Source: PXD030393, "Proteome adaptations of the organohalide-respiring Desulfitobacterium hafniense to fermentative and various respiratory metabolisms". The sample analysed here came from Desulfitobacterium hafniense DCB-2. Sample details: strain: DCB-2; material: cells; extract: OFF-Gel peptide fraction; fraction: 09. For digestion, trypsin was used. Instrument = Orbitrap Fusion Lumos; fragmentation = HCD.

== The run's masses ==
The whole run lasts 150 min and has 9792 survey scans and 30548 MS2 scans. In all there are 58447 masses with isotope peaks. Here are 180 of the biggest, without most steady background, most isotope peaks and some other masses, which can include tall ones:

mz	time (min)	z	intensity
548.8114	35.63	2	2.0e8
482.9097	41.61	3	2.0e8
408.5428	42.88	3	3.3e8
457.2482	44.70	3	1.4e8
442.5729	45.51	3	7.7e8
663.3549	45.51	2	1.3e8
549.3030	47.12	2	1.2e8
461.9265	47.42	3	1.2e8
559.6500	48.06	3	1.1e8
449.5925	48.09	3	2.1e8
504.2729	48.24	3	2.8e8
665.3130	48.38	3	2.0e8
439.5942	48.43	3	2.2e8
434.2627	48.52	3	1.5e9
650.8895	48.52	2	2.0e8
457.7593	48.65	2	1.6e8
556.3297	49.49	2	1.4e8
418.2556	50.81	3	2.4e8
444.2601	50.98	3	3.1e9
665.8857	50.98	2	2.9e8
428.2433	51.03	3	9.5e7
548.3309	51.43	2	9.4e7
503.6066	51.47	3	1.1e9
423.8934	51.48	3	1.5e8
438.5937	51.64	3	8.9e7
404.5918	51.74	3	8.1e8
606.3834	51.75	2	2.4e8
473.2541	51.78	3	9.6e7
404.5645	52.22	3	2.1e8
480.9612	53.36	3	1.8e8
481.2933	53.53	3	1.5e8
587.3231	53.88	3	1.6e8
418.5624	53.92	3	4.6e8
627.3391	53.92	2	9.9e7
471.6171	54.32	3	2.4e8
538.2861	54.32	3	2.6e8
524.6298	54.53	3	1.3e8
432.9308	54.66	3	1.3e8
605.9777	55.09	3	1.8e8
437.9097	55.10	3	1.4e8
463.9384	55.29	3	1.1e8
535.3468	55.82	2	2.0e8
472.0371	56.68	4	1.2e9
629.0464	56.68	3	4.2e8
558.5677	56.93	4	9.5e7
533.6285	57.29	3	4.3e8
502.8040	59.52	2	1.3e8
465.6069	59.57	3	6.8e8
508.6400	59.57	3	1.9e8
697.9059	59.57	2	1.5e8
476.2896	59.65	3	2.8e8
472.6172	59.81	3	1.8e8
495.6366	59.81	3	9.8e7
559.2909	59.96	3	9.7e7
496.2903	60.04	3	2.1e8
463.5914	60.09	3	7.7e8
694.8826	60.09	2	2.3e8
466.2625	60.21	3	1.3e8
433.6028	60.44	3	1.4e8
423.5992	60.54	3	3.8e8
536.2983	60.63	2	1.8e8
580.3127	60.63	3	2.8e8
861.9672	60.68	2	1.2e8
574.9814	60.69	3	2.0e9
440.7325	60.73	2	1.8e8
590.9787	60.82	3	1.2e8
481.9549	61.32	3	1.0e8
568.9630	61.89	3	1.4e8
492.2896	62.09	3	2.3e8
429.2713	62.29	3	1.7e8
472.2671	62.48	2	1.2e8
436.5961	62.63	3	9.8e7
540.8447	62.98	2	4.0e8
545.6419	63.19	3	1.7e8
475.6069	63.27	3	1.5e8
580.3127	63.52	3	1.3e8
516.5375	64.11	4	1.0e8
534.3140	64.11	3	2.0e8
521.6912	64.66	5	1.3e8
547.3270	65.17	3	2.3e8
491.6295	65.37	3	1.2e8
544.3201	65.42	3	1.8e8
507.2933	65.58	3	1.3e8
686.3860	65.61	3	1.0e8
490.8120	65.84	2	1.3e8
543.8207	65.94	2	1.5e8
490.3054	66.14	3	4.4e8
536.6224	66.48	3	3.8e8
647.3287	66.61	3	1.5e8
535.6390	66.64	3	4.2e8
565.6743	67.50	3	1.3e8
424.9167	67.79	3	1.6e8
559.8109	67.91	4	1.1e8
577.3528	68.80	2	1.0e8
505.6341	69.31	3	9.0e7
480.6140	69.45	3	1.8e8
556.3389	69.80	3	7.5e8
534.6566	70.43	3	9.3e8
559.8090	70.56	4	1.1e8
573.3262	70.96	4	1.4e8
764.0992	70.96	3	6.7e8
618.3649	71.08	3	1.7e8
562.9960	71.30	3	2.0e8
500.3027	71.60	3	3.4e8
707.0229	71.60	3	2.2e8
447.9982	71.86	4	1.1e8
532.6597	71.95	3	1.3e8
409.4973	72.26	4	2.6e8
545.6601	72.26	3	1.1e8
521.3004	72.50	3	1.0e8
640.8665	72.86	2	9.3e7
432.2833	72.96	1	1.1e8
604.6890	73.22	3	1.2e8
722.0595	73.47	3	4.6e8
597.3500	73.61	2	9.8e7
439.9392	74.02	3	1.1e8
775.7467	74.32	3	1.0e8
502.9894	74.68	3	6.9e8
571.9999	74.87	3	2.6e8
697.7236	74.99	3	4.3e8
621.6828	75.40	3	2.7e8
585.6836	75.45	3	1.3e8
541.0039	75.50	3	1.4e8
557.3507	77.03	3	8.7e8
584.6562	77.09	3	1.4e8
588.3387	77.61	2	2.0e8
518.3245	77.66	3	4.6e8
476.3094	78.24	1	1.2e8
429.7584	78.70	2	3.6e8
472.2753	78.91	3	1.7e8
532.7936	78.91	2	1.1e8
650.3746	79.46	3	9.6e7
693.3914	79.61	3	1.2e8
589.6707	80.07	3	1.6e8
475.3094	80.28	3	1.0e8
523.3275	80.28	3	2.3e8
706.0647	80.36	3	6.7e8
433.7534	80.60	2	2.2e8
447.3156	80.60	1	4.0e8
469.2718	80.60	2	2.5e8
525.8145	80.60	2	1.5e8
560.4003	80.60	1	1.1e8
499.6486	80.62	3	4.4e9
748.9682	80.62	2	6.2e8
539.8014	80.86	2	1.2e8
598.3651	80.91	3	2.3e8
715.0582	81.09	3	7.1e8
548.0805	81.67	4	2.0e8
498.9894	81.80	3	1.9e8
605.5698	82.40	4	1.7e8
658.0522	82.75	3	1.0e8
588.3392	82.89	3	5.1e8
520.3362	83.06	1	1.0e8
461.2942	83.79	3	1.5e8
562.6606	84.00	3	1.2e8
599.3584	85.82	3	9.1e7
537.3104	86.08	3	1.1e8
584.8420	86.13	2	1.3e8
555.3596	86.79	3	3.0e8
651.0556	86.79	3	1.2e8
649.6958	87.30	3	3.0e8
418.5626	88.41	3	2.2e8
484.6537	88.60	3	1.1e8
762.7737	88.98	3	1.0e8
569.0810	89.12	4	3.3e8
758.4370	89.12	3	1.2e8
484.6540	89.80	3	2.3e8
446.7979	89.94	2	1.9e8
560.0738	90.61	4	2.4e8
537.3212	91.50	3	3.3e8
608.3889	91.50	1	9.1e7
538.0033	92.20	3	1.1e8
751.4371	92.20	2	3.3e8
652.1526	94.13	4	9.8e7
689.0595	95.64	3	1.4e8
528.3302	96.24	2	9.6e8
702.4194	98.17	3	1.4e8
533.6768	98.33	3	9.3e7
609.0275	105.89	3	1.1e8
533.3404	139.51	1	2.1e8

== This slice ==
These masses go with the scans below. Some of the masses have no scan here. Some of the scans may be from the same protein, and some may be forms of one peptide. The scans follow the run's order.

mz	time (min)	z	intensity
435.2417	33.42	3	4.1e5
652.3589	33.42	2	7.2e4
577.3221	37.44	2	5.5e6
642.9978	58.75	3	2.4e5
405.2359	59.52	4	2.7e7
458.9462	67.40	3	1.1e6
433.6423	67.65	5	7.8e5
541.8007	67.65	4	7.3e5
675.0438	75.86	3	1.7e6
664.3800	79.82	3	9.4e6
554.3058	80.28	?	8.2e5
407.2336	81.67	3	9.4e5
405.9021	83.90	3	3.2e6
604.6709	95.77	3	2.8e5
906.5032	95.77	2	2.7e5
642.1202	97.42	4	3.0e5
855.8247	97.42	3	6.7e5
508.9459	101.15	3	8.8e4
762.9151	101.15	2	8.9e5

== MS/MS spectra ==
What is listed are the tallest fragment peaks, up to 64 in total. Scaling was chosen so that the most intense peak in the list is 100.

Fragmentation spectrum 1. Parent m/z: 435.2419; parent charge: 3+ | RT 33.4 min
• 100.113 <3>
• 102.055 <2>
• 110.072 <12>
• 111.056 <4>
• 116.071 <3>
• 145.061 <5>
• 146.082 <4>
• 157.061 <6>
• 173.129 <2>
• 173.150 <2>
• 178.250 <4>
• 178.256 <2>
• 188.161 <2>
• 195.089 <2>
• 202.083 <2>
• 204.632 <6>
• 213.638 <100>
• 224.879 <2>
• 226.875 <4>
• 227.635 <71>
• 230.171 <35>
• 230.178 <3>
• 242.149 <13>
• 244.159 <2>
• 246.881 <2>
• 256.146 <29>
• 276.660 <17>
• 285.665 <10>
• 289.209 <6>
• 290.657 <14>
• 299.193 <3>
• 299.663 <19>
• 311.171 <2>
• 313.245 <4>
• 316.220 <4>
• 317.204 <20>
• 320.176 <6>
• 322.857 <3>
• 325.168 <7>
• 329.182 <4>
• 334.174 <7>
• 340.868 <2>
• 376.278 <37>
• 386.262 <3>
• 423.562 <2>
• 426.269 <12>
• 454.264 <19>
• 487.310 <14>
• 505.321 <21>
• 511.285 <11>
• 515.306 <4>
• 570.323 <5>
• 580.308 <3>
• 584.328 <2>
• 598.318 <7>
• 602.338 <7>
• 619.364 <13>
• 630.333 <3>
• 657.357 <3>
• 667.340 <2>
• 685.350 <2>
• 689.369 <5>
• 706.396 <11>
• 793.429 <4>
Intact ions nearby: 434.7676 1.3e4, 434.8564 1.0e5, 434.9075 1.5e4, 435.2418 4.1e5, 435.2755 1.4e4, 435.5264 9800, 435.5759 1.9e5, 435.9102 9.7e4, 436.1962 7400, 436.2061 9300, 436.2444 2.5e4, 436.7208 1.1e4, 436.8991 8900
Labelled peaks:
m/z 102.055: imm E
m/z 110.072: imm H
m/z 145.061: internal-GS
m/z 195.089: internal-HG
m/z 202.083: internal-SN
m/z 227.635: b2^2+
m/z 230.171: cleaved tag
m/z 244.159: y2-H2O^2+
m/z 256.146: b3^2+
m/z 289.209: a1
m/z 290.657: b4-H2O^2+
m/z 299.663: b4^2+
m/z 317.204: b1
m/z 334.174: b5-H2O^2+
m/z 376.278: y1
m/z 426.269: a2
m/z 454.264: b2
m/z 487.310: y2-H2O
m/z 505.321: y2
m/z 511.285: b3
m/z 570.323: a4
m/z 580.308: b4-H2O
m/z 598.318: b4
m/z 602.338: y3-NH3
m/z 619.364: y3
m/z 657.357: a5
m/z 667.340: b5-H2O
m/z 685.350: b5
m/z 689.369: y4-NH3
m/z 706.396: y4
m/z 793.429: y5
Possible sequences:
1. (+229.16)-SHGSSNEK(+229.16) (high, 99%)

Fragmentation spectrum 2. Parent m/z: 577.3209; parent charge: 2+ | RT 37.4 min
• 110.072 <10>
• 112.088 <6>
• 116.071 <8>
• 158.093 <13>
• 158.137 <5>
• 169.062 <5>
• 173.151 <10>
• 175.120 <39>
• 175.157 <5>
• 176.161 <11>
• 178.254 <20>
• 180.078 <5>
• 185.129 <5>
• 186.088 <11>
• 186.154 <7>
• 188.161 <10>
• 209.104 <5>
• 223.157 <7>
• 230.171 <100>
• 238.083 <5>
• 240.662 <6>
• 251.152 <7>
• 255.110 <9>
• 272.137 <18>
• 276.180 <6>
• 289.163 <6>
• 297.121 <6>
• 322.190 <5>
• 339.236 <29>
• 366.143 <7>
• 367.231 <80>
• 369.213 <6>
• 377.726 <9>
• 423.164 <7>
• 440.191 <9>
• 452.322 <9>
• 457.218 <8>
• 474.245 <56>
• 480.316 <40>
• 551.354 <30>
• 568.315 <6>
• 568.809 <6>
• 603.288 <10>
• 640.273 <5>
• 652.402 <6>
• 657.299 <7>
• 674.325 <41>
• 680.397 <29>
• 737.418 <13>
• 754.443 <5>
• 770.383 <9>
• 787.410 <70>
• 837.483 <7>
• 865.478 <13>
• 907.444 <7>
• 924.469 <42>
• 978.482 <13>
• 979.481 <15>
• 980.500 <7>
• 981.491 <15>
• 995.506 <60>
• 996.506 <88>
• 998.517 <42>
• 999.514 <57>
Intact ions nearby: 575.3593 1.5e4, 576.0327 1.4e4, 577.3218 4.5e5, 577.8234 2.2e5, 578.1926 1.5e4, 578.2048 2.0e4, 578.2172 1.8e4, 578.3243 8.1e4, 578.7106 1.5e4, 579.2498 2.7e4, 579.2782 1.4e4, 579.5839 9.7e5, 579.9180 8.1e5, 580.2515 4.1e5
Labelled peaks:
m/z 110.072: imm H
m/z 112.088: imm R-NH3
m/z 158.093: y1-NH3
m/z 175.120: y1
m/z 185.129: internal-LA
m/z 186.088: internal-GQ
m/z 230.171: cleaved tag
m/z 272.137: y2-NH3
m/z 289.163: y2
m/z 339.236: a1
m/z 367.231: b1
m/z 369.213: b5^2+
m/z 452.322: a2
m/z 457.218: y4-NH3
m/z 474.245: y4
m/z 480.316: b2
m/z 551.354: b3
m/z 568.315: precursor-H2O^2+
m/z 568.809: precursor-NH3^2+
m/z 603.288: y5
m/z 652.402: a4
m/z 657.299: y6-NH3
m/z 674.325: y6
m/z 680.397: b4
m/z 737.418: b5
m/z 770.383: y7-NH3
m/z 787.410: y7
m/z 837.483: a6
m/z 865.478: b6
Possible sequences:
1. (+229.16)-HLAEGQNR (high, 99%)

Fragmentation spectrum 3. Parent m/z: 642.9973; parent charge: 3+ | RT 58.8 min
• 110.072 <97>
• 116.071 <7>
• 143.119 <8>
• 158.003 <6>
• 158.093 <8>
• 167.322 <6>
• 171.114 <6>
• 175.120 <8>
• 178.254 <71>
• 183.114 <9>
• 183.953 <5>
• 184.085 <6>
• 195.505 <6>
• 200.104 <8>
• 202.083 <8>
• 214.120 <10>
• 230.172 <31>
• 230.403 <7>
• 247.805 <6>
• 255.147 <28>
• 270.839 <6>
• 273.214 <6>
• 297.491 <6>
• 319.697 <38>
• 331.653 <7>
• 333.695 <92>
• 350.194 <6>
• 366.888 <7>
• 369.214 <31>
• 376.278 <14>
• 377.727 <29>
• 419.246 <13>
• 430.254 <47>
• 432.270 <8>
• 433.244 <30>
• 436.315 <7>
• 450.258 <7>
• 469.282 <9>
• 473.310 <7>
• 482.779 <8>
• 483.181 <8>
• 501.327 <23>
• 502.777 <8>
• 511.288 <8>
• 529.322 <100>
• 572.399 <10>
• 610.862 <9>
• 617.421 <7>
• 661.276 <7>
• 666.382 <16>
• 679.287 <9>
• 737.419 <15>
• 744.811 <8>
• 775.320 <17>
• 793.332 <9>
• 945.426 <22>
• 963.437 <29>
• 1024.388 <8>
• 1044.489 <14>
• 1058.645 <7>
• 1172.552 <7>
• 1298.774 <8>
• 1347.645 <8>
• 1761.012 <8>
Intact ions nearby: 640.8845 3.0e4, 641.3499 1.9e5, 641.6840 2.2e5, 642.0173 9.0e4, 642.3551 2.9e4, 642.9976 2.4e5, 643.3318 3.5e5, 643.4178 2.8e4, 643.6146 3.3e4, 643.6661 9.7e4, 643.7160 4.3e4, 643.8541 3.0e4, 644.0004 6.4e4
Labelled peaks:
m/z 110.072: imm H
m/z 143.119: internal-GL-CO
m/z 158.093: y1-NH3
m/z 171.114: internal-GL
m/z 175.120: y1
m/z 200.104: internal-AQ
m/z 202.083: internal-NS
m/z 230.172: cleaved tag
m/z 273.214: a1
m/z 333.695: b4^2+
m/z 369.214: b5^2+
m/z 430.254: b2
m/z 433.244: b6^2+
m/z 482.779: b7^2+
m/z 501.327: a3
m/z 502.777: b8-NH3^2+
m/z 511.288: b8^2+
m/z 529.322: b3
m/z 661.276: y6-H2O
m/z 666.382: b4
m/z 679.287: y6
m/z 737.419: b5
m/z 775.320: y7-H2O
m/z 793.332: y7
m/z 945.426: y9-H2O
m/z 963.437: y9
m/z 1044.489: y10-H2O
m/z 1172.552: y11-H2O
Possible sequences:
1. (+229.16)-AEVHAQVGLNSGSC(+57.02)P(+15.99)R (very low, 25%)
2. anything else (medium, 75%)

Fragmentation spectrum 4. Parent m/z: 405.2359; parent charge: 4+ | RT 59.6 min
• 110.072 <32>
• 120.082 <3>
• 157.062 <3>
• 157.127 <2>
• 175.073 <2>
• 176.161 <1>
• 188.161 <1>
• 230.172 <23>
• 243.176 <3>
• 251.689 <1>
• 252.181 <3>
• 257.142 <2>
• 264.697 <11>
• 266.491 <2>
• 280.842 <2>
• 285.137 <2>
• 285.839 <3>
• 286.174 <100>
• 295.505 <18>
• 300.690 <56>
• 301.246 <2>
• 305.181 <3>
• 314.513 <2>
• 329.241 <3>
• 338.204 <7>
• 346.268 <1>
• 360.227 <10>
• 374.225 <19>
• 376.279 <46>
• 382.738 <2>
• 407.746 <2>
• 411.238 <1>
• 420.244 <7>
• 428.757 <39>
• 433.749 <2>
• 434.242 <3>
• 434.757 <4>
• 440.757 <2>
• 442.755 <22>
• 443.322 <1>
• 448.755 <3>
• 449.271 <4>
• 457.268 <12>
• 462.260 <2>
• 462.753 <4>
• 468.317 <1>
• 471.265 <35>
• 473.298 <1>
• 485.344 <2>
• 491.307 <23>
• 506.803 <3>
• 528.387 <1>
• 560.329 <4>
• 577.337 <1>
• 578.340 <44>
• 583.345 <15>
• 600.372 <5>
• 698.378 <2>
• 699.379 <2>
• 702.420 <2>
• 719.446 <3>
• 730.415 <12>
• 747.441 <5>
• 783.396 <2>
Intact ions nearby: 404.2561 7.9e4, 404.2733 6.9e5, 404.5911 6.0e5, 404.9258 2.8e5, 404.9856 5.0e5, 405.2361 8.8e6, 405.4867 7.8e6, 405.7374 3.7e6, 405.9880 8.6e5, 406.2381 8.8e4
Labelled peaks:
m/z 110.072: imm H
m/z 120.082: imm F
m/z 230.172: cleaved tag
m/z 243.176: b2^2+
m/z 257.142: internal-FH-CO
m/z 285.137: internal-FH
m/z 295.505: b5^3+
m/z 300.690: b3^2+
m/z 301.246: a1
m/z 314.513: b6^3+
m/z 329.241: b1
m/z 374.225: b4^2+
m/z 376.279: y1
m/z 433.749: b5-H2O^2+
m/z 434.242: b5-NH3^2+
m/z 442.755: b5^2+
m/z 462.260: b6-H2O^2+
m/z 462.753: b6-NH3^2+
m/z 468.317: b2-NH3
m/z 471.265: b6^2+
m/z 473.298: y2-H2O
m/z 485.344: b2
m/z 491.307: y2
m/z 560.329: y3-H2O
m/z 578.340: y3
m/z 583.345: b3-NH3
m/z 600.372: b3
m/z 719.446: a4
m/z 730.415: b4-NH3
m/z 747.441: b4
Possible sequences:
1. (+229.16)-VRDFHGVSDK(+229.16) (high, 99%)

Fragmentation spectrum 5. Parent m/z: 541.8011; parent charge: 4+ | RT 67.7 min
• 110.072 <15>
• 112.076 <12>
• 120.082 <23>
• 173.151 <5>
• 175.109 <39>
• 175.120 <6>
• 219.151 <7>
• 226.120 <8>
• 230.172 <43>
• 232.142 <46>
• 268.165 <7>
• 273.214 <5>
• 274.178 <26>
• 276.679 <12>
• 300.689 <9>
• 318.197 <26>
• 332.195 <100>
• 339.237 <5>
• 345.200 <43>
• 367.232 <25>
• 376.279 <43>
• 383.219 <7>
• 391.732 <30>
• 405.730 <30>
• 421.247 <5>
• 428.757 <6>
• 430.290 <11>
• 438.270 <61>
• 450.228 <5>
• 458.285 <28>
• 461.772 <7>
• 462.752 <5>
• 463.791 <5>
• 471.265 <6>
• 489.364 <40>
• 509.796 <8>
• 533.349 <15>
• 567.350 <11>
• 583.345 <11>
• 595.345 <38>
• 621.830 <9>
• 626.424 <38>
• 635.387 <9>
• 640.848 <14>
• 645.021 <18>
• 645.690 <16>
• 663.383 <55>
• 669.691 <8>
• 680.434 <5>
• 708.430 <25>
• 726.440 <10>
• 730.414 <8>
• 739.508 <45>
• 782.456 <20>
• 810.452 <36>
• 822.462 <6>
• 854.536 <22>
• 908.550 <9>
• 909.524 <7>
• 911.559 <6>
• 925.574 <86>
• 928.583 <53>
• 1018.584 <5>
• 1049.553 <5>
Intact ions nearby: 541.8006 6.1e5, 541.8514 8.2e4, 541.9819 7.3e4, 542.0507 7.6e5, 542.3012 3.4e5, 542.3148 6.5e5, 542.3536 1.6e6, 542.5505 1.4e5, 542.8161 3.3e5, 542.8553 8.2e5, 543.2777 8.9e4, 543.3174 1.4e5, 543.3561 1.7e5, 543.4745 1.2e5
Labelled peaks:
m/z 110.072: imm H
m/z 120.082: imm F
m/z 175.120: y1
m/z 230.172: cleaved tag
m/z 232.142: y2
m/z 300.689: b3^2+
m/z 461.772: y6^2+
m/z 462.752: b6-NH3^2+
m/z 471.265: b6^2+
m/z 583.345: b3-NH3
m/z 621.830: b9^2+
m/z 640.848: y10^2+
m/z 645.021: b13^3+
m/z 730.414: b4-NH3
Possible sequences:
1. (+229.16)-VRDFHGVSDK(+229.16)AFDGR (fairly high, 90%)

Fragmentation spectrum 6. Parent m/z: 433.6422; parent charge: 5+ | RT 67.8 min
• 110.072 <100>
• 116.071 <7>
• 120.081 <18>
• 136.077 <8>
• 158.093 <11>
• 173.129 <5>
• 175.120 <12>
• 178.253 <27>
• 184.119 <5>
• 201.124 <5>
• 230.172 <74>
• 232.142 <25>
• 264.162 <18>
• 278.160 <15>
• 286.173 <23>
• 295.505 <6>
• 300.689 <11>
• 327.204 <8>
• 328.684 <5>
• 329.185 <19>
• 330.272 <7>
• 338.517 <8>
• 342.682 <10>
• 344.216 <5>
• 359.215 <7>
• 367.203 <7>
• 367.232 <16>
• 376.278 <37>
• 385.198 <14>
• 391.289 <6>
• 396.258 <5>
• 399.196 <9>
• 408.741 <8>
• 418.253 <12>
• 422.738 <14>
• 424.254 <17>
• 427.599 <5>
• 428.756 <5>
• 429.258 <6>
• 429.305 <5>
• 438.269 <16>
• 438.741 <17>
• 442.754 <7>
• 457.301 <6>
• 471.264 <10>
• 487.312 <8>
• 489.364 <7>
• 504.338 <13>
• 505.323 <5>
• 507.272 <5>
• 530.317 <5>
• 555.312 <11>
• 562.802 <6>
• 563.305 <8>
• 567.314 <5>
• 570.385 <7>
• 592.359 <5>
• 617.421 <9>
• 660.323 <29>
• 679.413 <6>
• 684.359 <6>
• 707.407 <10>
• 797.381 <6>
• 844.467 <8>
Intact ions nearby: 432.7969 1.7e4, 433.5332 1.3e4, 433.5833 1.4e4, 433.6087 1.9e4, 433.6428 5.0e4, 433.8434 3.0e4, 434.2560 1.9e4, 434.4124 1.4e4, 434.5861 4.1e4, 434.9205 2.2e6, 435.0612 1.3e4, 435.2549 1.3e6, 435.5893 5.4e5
The same neutral mass as scan 5, at another charge and at about the same time. Shared peaks include that scan's b3^2+, b6^2+, y1 and y2.
Labelled peaks:
m/z 110.072: imm H
m/z 120.081: imm F
m/z 158.093: y1-NH3
m/z 175.120: y1
m/z 230.172: cleaved tag
m/z 232.142: y2
m/z 295.505: b5^3+
m/z 300.689: b3^2+
m/z 442.754: b5^2+
m/z 471.264: b6^2+
m/z 555.312: b8-H2O^2+
m/z 562.802: y8^2+
m/z 563.305: y8^2+ M+1
Possible sequences:
1. (+229.16)-VRDFHGVSDK(+229.16)AFDGR (fairly high, 90%)

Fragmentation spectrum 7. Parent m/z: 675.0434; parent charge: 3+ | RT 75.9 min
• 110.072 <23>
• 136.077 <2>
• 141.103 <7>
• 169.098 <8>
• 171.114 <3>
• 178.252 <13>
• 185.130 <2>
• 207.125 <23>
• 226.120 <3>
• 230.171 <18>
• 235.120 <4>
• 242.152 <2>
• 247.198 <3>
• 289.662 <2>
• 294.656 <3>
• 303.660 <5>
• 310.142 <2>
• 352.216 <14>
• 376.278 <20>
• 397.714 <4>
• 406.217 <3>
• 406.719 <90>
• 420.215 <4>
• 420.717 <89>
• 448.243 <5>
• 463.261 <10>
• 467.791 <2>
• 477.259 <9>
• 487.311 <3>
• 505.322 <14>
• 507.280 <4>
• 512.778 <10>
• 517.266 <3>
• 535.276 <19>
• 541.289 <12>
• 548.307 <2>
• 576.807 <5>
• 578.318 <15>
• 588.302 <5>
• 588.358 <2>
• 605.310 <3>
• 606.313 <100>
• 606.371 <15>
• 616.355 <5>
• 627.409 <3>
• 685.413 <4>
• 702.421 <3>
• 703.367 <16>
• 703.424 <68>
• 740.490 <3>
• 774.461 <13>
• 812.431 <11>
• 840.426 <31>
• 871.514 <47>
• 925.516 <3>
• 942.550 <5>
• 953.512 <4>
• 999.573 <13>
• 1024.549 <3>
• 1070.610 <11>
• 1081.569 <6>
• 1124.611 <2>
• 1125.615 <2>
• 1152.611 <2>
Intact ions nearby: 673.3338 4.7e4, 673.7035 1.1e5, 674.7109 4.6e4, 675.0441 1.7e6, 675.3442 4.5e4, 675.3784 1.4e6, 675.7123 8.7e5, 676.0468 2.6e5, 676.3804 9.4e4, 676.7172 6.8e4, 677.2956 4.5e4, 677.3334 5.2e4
Labelled peaks:
m/z 110.072: imm H
m/z 141.103: internal-AP-CO
m/z 169.098: internal-AP
m/z 185.130: internal-IA
m/z 207.125: internal-PH-CO
m/z 226.120: internal-GAP
m/z 230.171: cleaved tag
m/z 235.120: internal-PH
m/z 242.152: internal-IAG
m/z 352.216: y4^2+
m/z 376.278: y1
m/z 420.717: b5^2+
m/z 448.243: b1
m/z 463.261: y7-NH3^2+
m/z 477.259: b6^2+
m/z 487.311: y2-H2O
m/z 505.322: y2
m/z 507.280: a2
m/z 512.778: b7^2+
m/z 517.266: b2-H2O
m/z 535.276: b2
m/z 541.289: b8^2+
m/z 576.807: b9^2+
m/z 578.318: a3
m/z 588.302: b3-H2O
m/z 588.358: y3-H2O
m/z 606.313: b3
m/z 606.371: y3
m/z 685.413: y4-H2O
m/z 703.367: b4
m/z 703.424: y4
m/z 774.461: y5
m/z 812.431: a5
m/z 840.426: b5
m/z 871.514: y6
m/z 925.516: a6
m/z 942.550: y7
m/z 953.512: b6
m/z 999.573: y8
m/z 1024.549: b7
m/z 1070.610: y9
m/z 1081.569: b8
m/z 1124.611: a9
m/z 1125.615: a9 M+1
m/z 1152.611: b9
Possible sequences:
1. (+229.16)-W(+31.99)SAPHIAGAPAPTEK(+229.16) (fairly high, 90%)

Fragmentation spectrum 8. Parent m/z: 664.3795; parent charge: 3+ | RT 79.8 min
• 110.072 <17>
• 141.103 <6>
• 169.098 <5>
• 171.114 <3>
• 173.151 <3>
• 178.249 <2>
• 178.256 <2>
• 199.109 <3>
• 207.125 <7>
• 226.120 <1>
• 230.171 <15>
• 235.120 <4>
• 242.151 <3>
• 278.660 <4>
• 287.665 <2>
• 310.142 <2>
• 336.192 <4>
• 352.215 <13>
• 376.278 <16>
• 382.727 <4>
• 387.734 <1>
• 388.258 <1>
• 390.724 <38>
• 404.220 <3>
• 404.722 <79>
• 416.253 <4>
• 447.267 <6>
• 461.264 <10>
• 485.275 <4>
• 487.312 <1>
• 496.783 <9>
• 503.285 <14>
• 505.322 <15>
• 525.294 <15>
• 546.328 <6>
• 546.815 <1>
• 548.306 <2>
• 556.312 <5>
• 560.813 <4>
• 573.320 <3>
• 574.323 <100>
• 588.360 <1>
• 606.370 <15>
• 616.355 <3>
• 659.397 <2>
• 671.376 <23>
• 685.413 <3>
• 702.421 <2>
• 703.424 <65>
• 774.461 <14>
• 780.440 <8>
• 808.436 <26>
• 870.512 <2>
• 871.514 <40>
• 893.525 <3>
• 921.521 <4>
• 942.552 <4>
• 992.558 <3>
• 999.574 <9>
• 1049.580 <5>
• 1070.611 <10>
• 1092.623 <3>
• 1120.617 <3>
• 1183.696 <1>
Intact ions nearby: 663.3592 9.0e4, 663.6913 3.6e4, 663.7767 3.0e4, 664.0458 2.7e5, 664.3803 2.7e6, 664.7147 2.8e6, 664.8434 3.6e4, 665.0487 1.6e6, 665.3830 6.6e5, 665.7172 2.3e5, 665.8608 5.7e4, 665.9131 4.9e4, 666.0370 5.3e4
Relative to scan 7, this peptide measures about 31.99 Da lighter. Recurring here: that scan's y3, y4, y4^2+, y5, y6, y7, y8 and y9. Shifted by that mass: that scan's b1 to 416.253, b2 to 503.285, b3 to 574.323, b4 to 671.376, b5 to 808.436.
Labelled peaks:
m/z 110.072: imm H
m/z 141.103: internal-AP-CO
m/z 169.098: internal-AP
m/z 171.114: internal-PT-CO
m/z 199.109: internal-PT
m/z 207.125: internal-PH-CO
m/z 226.120: internal-GAP
m/z 230.171: cleaved tag
m/z 235.120: internal-PH
m/z 242.151: internal-IAG
m/z 352.215: y4^2+
m/z 376.278: y1
m/z 387.734: y5^2+
m/z 388.258: a1
m/z 404.722: b5^2+
m/z 416.253: b1
m/z 461.264: b6^2+
m/z 485.275: b2-H2O
m/z 487.312: y2-H2O
m/z 496.783: b7^2+
m/z 503.285: b2
m/z 505.322: y2
m/z 525.294: b8^2+
m/z 546.328: a3
m/z 556.312: b3-H2O
m/z 560.813: b9^2+
m/z 574.323: b3
m/z 588.360: y3-H2O
m/z 606.370: y3
m/z 671.376: b4
m/z 685.413: y4-H2O
m/z 703.424: y4
m/z 774.461: y5
m/z 780.440: a5
m/z 808.436: b5
m/z 871.514: y6
m/z 893.525: a6
m/z 921.521: b6
m/z 942.552: y7
m/z 992.558: b7
m/z 999.574: y8
m/z 1049.580: b8
m/z 1070.611: y9
m/z 1092.623: a9
m/z 1120.617: b9
m/z 1183.696: y10
Possible sequences:
1. (+229.16)-WSAPHIAGAPAPTEK(+229.16) (high, 99%)

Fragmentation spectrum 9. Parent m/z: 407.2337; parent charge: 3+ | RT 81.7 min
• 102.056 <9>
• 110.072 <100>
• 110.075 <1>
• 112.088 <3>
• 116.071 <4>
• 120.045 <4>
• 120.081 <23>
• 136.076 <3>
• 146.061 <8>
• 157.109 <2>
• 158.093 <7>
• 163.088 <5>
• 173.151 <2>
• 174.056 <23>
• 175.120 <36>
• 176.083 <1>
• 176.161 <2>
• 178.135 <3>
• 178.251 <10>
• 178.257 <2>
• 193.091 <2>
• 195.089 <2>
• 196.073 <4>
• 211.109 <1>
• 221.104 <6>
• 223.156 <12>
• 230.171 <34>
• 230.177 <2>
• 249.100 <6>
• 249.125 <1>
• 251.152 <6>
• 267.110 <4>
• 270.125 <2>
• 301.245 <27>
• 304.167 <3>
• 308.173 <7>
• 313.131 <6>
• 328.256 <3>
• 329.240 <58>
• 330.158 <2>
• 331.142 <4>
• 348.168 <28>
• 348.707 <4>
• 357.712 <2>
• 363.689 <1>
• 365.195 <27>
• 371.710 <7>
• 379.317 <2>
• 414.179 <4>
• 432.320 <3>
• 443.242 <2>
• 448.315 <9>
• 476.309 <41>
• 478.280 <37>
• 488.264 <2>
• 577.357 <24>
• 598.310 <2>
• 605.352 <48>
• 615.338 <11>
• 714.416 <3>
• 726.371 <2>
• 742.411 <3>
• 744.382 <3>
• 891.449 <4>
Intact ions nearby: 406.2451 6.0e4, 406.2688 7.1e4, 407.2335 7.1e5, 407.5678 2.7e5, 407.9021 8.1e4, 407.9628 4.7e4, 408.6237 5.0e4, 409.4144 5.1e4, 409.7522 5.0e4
Labelled peaks:
m/z 102.056: imm E
m/z 110.072: imm H
m/z 112.088: imm R-NH3
m/z 120.081: imm F
m/z 157.109: y1-H2O
m/z 158.093: y1-NH3
m/z 175.120: y1
m/z 223.156: internal-HI-CO
m/z 230.171: cleaved tag
m/z 249.100: internal-EH-H2O
m/z 251.152: internal-HI
m/z 267.110: internal-EH
m/z 301.245: a1
m/z 304.167: internal-IW(+3.99)
m/z 308.173: y4^2+
m/z 329.240: b1
m/z 348.168: y2-NH3
m/z 363.689: y5-H2O^2+
m/z 365.195: y2
m/z 371.710: b4^2+
m/z 414.179: internal-FEH
m/z 448.315: a2
m/z 476.309: b2
m/z 478.280: y3
m/z 577.357: a3
m/z 598.310: y4-NH3
m/z 605.352: b3
m/z 615.338: y4
m/z 714.416: a4
m/z 726.371: y5-H2O
m/z 742.411: b4
m/z 744.382: y5
m/z 891.449: y6
Possible sequences:
1. (+229.16)-VFEHIW(+3.99)R (fairly high, 90%)

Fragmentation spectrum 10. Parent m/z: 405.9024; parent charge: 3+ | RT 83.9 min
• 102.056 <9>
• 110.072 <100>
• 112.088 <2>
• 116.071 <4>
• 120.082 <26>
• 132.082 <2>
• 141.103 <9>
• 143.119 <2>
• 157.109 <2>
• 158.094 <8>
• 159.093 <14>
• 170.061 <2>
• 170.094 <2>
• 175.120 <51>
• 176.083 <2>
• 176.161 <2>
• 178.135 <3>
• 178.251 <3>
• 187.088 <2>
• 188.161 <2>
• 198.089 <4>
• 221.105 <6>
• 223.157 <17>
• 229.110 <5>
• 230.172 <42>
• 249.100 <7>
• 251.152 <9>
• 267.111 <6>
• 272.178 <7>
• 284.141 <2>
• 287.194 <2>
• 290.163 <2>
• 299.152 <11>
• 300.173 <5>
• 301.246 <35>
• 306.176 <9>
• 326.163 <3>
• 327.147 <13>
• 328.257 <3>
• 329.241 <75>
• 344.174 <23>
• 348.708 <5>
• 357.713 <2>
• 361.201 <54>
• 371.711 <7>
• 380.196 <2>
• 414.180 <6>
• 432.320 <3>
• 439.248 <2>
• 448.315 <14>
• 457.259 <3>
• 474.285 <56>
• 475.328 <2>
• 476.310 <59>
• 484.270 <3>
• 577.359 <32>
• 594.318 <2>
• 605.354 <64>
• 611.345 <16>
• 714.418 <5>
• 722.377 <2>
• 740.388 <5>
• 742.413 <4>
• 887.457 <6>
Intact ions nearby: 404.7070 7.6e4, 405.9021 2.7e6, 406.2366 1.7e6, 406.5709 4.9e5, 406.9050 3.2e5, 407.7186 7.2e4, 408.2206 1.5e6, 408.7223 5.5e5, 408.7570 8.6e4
Against scan 9, the neutral mass is about 3.99 Da lighter. Recurring here: scan 9's b1, b2, b3, b4, b4^2+ and y1. Shifted by that mass, divided by the ion's charge: scan 9's y2 to 361.201, y3 to 474.285, y4 to 611.345, y4^2+ to 306.176, y5 to 740.388.
Labelled peaks:
m/z 102.056: imm E
m/z 110.072: imm H
m/z 112.088: imm R-NH3
m/z 120.082: imm F
m/z 157.109: y1-H2O
m/z 158.094: y1-NH3
m/z 159.093: imm W
m/z 175.120: y1
m/z 223.157: internal-HI-CO
m/z 230.172: cleaved tag
m/z 249.100: internal-EH-H2O
m/z 251.152: internal-HI
m/z 267.111: internal-EH
m/z 272.178: internal-IW-CO
m/z 300.173: internal-IW
m/z 301.246: a1
m/z 306.176: y4^2+
m/z 329.241: b1
m/z 344.174: y2-NH3
m/z 361.201: y2
m/z 371.711: b4^2+
m/z 380.196: internal-EHI
m/z 414.180: internal-FEH
m/z 448.315: a2
m/z 457.259: y3-NH3
m/z 474.285: y3
m/z 476.310: b2
m/z 577.359: a3
m/z 594.318: y4-NH3
m/z 605.354: b3
m/z 611.345: y4
m/z 714.418: a4
m/z 722.377: y5-H2O
m/z 740.388: y5
m/z 742.413: b4
m/z 887.457: y6
Possible sequences:
1. (+229.16)-VFEHIWR (high, 99%)

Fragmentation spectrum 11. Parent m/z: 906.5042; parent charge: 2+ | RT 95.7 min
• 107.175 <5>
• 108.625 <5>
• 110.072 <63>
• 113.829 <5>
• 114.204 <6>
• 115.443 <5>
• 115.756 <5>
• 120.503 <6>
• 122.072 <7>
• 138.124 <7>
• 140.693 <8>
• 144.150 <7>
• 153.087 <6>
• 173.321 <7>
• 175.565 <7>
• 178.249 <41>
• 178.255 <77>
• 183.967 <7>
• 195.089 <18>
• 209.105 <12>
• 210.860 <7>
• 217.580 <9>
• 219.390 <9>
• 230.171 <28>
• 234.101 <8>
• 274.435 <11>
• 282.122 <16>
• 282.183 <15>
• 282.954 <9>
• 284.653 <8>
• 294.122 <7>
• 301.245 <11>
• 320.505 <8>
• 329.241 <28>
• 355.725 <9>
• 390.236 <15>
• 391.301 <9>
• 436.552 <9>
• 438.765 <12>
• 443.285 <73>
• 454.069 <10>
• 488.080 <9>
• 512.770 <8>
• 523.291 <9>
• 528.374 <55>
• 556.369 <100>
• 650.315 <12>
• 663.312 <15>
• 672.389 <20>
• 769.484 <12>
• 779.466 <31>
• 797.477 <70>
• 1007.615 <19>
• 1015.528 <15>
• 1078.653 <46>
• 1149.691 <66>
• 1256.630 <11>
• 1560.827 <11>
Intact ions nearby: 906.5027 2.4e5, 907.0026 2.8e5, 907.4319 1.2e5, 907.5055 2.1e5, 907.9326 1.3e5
Labelled peaks:
m/z 110.072: imm H
m/z 195.089: internal-HG
m/z 209.105: internal-AH
m/z 230.171: cleaved tag
m/z 282.122: internal-HGS
m/z 282.183: internal-PLA
m/z 301.245: a1
m/z 329.241: b1
m/z 443.285: b2
m/z 523.291: internal-PGSPLA
m/z 528.374: a3
m/z 556.369: b3
m/z 663.312: y6
m/z 672.389: b12^2+
m/z 769.484: a6
m/z 779.466: b6-H2O
m/z 797.477: b6
m/z 1007.615: b8
m/z 1015.528: y10
m/z 1078.653: b9
m/z 1149.691: b10
m/z 1256.630: y13
Possible sequences:
1. (+229.16)-VNIPGSPLAAHGSLSY (high, 99%)

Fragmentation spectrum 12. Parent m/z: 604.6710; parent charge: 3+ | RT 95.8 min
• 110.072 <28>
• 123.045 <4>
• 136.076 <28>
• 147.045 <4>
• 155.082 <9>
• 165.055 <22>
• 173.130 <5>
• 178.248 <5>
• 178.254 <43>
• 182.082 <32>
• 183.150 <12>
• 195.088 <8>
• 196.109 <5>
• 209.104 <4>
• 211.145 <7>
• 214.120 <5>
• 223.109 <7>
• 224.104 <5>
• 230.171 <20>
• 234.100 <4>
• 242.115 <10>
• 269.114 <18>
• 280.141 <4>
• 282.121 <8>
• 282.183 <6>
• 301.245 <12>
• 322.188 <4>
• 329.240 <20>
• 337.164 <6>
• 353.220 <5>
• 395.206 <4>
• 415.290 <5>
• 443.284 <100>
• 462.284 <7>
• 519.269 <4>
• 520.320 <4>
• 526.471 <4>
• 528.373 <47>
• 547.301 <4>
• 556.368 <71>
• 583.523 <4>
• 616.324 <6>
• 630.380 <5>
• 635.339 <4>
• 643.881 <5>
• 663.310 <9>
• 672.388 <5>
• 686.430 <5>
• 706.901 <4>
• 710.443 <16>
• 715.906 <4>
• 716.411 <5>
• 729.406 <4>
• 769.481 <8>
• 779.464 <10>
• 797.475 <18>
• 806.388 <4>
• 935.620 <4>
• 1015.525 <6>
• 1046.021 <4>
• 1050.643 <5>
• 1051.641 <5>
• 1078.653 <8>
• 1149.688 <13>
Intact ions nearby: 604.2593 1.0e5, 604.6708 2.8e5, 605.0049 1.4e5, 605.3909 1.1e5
Same neutral mass as scan 11, at another charge and at about the same time. Recurring here: scan 11's b2, b3, b6, b9, b10, b12^2+, y6 and y10.
Labelled peaks:
m/z 110.072: imm H
m/z 136.076: imm Y
m/z 155.082: internal-PG
m/z 182.082: y1
m/z 183.150: internal-IP-CO
m/z 195.088: internal-HG
m/z 209.104: internal-AH
m/z 211.145: internal-IP
m/z 224.104: internal-PGS-H2O
m/z 230.171: cleaved tag
m/z 242.115: internal-PGS
m/z 269.114: y2
m/z 280.141: internal-AAH
m/z 282.121: internal-HGS
m/z 282.183: internal-PLA
m/z 301.245: a1
m/z 329.240: b1
m/z 337.164: internal-AAHG
m/z 353.220: internal-PLAA
m/z 395.206: internal-HGSL
m/z 415.290: a2
m/z 443.284: b2
m/z 528.373: a3
m/z 547.301: internal-PLAAHG
m/z 556.368: b3
m/z 643.881: b11^2+
m/z 663.310: y6
m/z 672.388: b12^2+
m/z 706.901: b13-H2O^2+
m/z 710.443: b5
m/z 715.906: b13^2+
m/z 716.411: b13^2+ M+1
m/z 769.481: a6
m/z 779.464: b6-H2O
m/z 797.475: b6
m/z 1015.525: y10
m/z 1078.653: b9
m/z 1149.688: b10
Possible sequences:
1. (+229.16)-VNIPGSPLAAHGSLSY (high, 99%)

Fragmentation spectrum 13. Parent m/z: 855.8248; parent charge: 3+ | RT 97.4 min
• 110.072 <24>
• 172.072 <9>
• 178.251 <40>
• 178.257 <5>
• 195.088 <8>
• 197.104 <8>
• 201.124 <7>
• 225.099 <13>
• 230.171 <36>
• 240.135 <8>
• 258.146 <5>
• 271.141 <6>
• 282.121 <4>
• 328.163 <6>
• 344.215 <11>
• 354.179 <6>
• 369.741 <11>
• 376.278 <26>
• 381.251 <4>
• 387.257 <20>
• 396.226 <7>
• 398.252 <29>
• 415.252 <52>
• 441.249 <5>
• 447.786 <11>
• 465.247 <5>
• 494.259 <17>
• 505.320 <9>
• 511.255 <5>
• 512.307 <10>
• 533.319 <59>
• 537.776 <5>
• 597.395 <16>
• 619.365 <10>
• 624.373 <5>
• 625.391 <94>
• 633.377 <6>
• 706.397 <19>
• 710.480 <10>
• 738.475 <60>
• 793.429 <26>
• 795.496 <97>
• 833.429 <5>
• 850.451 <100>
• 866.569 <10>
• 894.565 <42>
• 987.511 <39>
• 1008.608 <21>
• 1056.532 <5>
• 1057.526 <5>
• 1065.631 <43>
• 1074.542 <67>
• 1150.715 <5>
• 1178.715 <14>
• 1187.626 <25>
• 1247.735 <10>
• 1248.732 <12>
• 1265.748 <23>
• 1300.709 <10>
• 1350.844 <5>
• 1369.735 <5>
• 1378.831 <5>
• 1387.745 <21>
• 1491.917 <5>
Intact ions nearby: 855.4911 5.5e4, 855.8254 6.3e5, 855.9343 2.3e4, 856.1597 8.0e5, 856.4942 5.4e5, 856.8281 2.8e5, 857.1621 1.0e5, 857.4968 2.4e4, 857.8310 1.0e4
Against scan 1, this peptide measures about 1261.75 Da heavier. The peaks in common include that scan's y1, y2, y3, y4 and y5.
Labelled peaks:
m/z 110.072: imm H
m/z 172.072: internal-NG
m/z 195.088: internal-HG
m/z 197.104: internal-SH-CO
m/z 201.124: internal-IS
m/z 225.099: internal-SH
m/z 230.171: cleaved tag
m/z 240.135: internal-GIS-H2O
m/z 258.146: internal-GIS
m/z 271.141: internal-GVN
m/z 282.121: internal-SHG
m/z 328.163: internal-GVNG
m/z 344.215: b2
m/z 376.278: y1
m/z 381.251: internal-PLLG
m/z 387.257: a3
m/z 415.252: b3
m/z 494.259: y7^2+
m/z 505.320: y2
m/z 512.307: b4
m/z 537.776: y8^2+
m/z 597.395: a5
m/z 619.365: y3
m/z 625.391: b5
m/z 706.397: y4
m/z 710.480: a6
m/z 738.475: b6
m/z 793.429: y5
m/z 795.496: b7
m/z 833.429: y6-NH3
m/z 850.451: y6
m/z 866.569: a8
m/z 894.565: b8
m/z 987.511: y7
m/z 1008.608: b9
m/z 1056.532: y8-H2O
m/z 1057.526: y8-NH3
m/z 1065.631: b10
m/z 1074.542: y8
m/z 1150.715: a11
m/z 1178.715: b11
m/z 1187.626: y9
m/z 1247.735: b12-H2O
m/z 1248.732: b12-NH3
m/z 1265.748: b12
m/z 1300.709: y10
m/z 1350.844: a13
m/z 1369.735: y11-H2O
m/z 1378.831: b13
m/z 1387.745: y11
m/z 1491.917: b14
Possible sequences:
1. (+229.16)-GGAPLLGVNGISIISHGSSNEK(+229.16) (high, 99%)

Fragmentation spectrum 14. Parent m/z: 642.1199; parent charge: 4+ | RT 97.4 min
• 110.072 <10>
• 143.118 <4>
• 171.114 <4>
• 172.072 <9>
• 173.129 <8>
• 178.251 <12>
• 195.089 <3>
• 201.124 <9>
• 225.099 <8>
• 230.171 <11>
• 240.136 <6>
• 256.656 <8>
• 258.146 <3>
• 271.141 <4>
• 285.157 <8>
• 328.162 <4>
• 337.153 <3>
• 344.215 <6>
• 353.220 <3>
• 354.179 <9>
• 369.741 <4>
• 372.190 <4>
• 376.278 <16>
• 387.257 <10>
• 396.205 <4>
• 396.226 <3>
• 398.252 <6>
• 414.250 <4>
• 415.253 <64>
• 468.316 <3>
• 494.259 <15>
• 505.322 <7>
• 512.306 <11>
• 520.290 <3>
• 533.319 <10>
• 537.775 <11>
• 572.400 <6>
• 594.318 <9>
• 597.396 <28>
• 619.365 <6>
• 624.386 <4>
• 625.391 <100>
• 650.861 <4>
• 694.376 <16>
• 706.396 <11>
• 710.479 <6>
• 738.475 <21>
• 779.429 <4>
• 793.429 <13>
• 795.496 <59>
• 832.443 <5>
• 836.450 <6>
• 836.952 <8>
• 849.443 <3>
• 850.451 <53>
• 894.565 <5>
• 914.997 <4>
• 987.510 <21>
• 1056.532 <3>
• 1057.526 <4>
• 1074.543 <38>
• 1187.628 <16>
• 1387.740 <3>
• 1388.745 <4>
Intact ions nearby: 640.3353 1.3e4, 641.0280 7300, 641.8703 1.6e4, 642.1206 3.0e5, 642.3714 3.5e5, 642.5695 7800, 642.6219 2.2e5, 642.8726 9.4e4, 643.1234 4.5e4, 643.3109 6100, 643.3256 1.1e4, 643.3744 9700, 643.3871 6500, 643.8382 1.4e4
Same neutral mass as scan 13, in a different charge state and at about the same time. Recurring here: that scan's y5, y6, y7, y7^2+, y8, y8^2+, y9 and y11.
Labelled peaks:
m/z 110.072: imm H
m/z 143.118: internal-LG-CO
m/z 171.114: internal-LG
m/z 172.072: internal-NG
m/z 173.129: internal-IS-CO
m/z 195.089: internal-HG
m/z 201.124: internal-IS
m/z 225.099: internal-SH
m/z 230.171: cleaved tag
m/z 240.136: internal-GIS-H2O
m/z 258.146: internal-GIS
m/z 271.141: internal-GVN
m/z 285.157: internal-NGI
m/z 328.162: internal-GVNG
m/z 344.215: b2
m/z 372.190: internal-NGIS
m/z 376.278: y1
m/z 387.257: a3
m/z 415.253: b3
m/z 494.259: y7^2+
m/z 505.322: y2
m/z 512.306: b4
m/z 537.775: y8^2+
m/z 594.318: y9^2+
m/z 597.396: a5
m/z 619.365: y3
m/z 625.391: b5
m/z 650.861: y10^2+
m/z 694.376: y11^2+
m/z 706.396: y4
m/z 710.479: a6
m/z 738.475: b6
m/z 779.429: y13^2+
m/z 793.429: y5
m/z 795.496: b7
m/z 832.443: y6-H2O
m/z 836.450: y14^2+
m/z 836.952: y14^2+ M+1
m/z 850.451: y6
m/z 894.565: b8
m/z 987.510: y7
m/z 1056.532: y8-H2O
m/z 1057.526: y8-NH3
m/z 1074.543: y8
m/z 1187.628: y9
m/z 1387.740: y11
m/z 1388.745: y11 M+1
Possible sequences:
1. (+229.16)-GGAPLLGVNGISIISHGSSNEK(+229.16) (high, 99%)

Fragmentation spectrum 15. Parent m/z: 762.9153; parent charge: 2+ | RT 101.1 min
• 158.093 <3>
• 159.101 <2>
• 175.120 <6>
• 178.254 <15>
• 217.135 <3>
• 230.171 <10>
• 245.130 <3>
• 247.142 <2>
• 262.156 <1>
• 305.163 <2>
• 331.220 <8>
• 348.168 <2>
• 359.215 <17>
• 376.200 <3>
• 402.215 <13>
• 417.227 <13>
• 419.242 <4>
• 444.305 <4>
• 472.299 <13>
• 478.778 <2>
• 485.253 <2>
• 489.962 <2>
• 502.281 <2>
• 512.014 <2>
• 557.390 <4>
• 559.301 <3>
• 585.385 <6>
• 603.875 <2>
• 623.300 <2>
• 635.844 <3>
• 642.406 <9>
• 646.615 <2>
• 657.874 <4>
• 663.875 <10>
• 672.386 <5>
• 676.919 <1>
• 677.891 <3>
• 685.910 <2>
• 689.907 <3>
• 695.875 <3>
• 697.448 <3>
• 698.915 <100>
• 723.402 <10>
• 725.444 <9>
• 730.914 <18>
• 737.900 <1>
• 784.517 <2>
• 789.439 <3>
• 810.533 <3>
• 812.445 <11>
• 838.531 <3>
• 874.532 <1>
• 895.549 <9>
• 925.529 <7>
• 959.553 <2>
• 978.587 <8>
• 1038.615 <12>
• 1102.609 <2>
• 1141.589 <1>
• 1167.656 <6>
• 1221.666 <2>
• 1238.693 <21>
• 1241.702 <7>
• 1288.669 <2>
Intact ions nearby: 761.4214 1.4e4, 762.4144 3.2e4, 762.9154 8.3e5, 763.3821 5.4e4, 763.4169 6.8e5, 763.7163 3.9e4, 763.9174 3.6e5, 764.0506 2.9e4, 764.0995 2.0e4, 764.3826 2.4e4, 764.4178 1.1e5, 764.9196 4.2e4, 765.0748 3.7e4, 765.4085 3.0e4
Labelled peaks:
m/z 158.093: y1-NH3
m/z 175.120: y1
m/z 230.171: cleaved tag
m/z 305.163: y2-NH3
m/z 331.220: a1
m/z 359.215: b1
m/z 402.215: y3-NH3
m/z 419.242: y3
m/z 444.305: a2
m/z 472.299: b2
m/z 502.281: y4-CH4SO
m/z 557.390: a3
m/z 559.301: y5-CH4SO
m/z 585.385: b3
m/z 623.300: y5
m/z 642.406: b4
m/z 672.386: y6-CH4SO
m/z 725.444: b5-CH4SO
m/z 730.914: precursor-CH4SO^2+
m/z 789.439: b5
m/z 838.531: b6-CH4SO
m/z 895.549: b7-CH4SO
m/z 959.553: b7
m/z 1102.609: y10-CH4SO
Possible sequences:
1. (+229.16)-ELLGM(+15.99)LGM(+15.99)PFR (high, 99%)

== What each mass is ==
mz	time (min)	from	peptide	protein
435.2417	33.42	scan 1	(+229.16)-SHGSSNEK(+229.16)	plsX
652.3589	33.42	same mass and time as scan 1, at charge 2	(+229.16)-SHGSSNEK(+229.16)	plsX
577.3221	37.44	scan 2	(+229.16)-HLAEGQNR	GTP-binding protein (B8FTL3)
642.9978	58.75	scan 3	(+229.16)-AEVHAQVGLNSGSC(+57.02)P(+15.99)R (only a guess)	Radical SAM domain protein (B8FR51), if the peptide is right
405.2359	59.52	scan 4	(+229.16)-VRDFHGVSDK(+229.16)	rplE
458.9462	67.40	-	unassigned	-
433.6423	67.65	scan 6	(+229.16)-VRDFHGVSDK(+229.16)AFDGR	rplE
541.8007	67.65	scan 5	(+229.16)-VRDFHGVSDK(+229.16)AFDGR	rplE
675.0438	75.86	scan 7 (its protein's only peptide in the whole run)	(+229.16)-W(+31.99)SAPHIAGAPAPTEK(+229.16)	Nitrate reductase gamma subunit (B8G0P7) (rests on one peptide)
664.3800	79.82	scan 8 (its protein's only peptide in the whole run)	(+229.16)-WSAPHIAGAPAPTEK(+229.16)	Nitrate reductase gamma subunit (B8G0P7) (rests on one peptide)
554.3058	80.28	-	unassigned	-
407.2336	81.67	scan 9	(+229.16)-VFEHIW(+3.99)R	GTP-binding protein (B8FTL3)
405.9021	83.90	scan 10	(+229.16)-VFEHIWR	GTP-binding protein (B8FTL3)
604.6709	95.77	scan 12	(+229.16)-VNIPGSPLAAHGSLSY	Radical SAM domain protein (B8FR51)
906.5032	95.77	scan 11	(+229.16)-VNIPGSPLAAHGSLSY	Radical SAM domain protein (B8FR51)
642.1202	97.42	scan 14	(+229.16)-GGAPLLGVNGISIISHGSSNEK(+229.16)	plsX
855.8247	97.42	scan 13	(+229.16)-GGAPLLGVNGISIISHGSSNEK(+229.16)	plsX
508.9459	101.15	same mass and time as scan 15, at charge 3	(+229.16)-ELLGM(+15.99)LGM(+15.99)PFR	rplE
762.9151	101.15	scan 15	(+229.16)-ELLGM(+15.99)LGM(+15.99)PFR	rplE

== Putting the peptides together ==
- Scans 1, 13 and 14: 2 peptides of Phosphate acyltransferase (plsX, B8FRS7). These scans cover residues 280-301 of its 334 residues.
- Scans 2, 9 and 10: 2 peptides of GTP-binding protein (Dhaf_4096, B8FTL3). These scans cover residues 38-45 and 168-174 of its 408 residues.
- Scans 4, 5, 6 and 15: 3 peptides of Large ribosomal subunit protein uL5 (rplE, B8G1X8). These scans cover residues 111-125 and 168-178 of its 179 residues.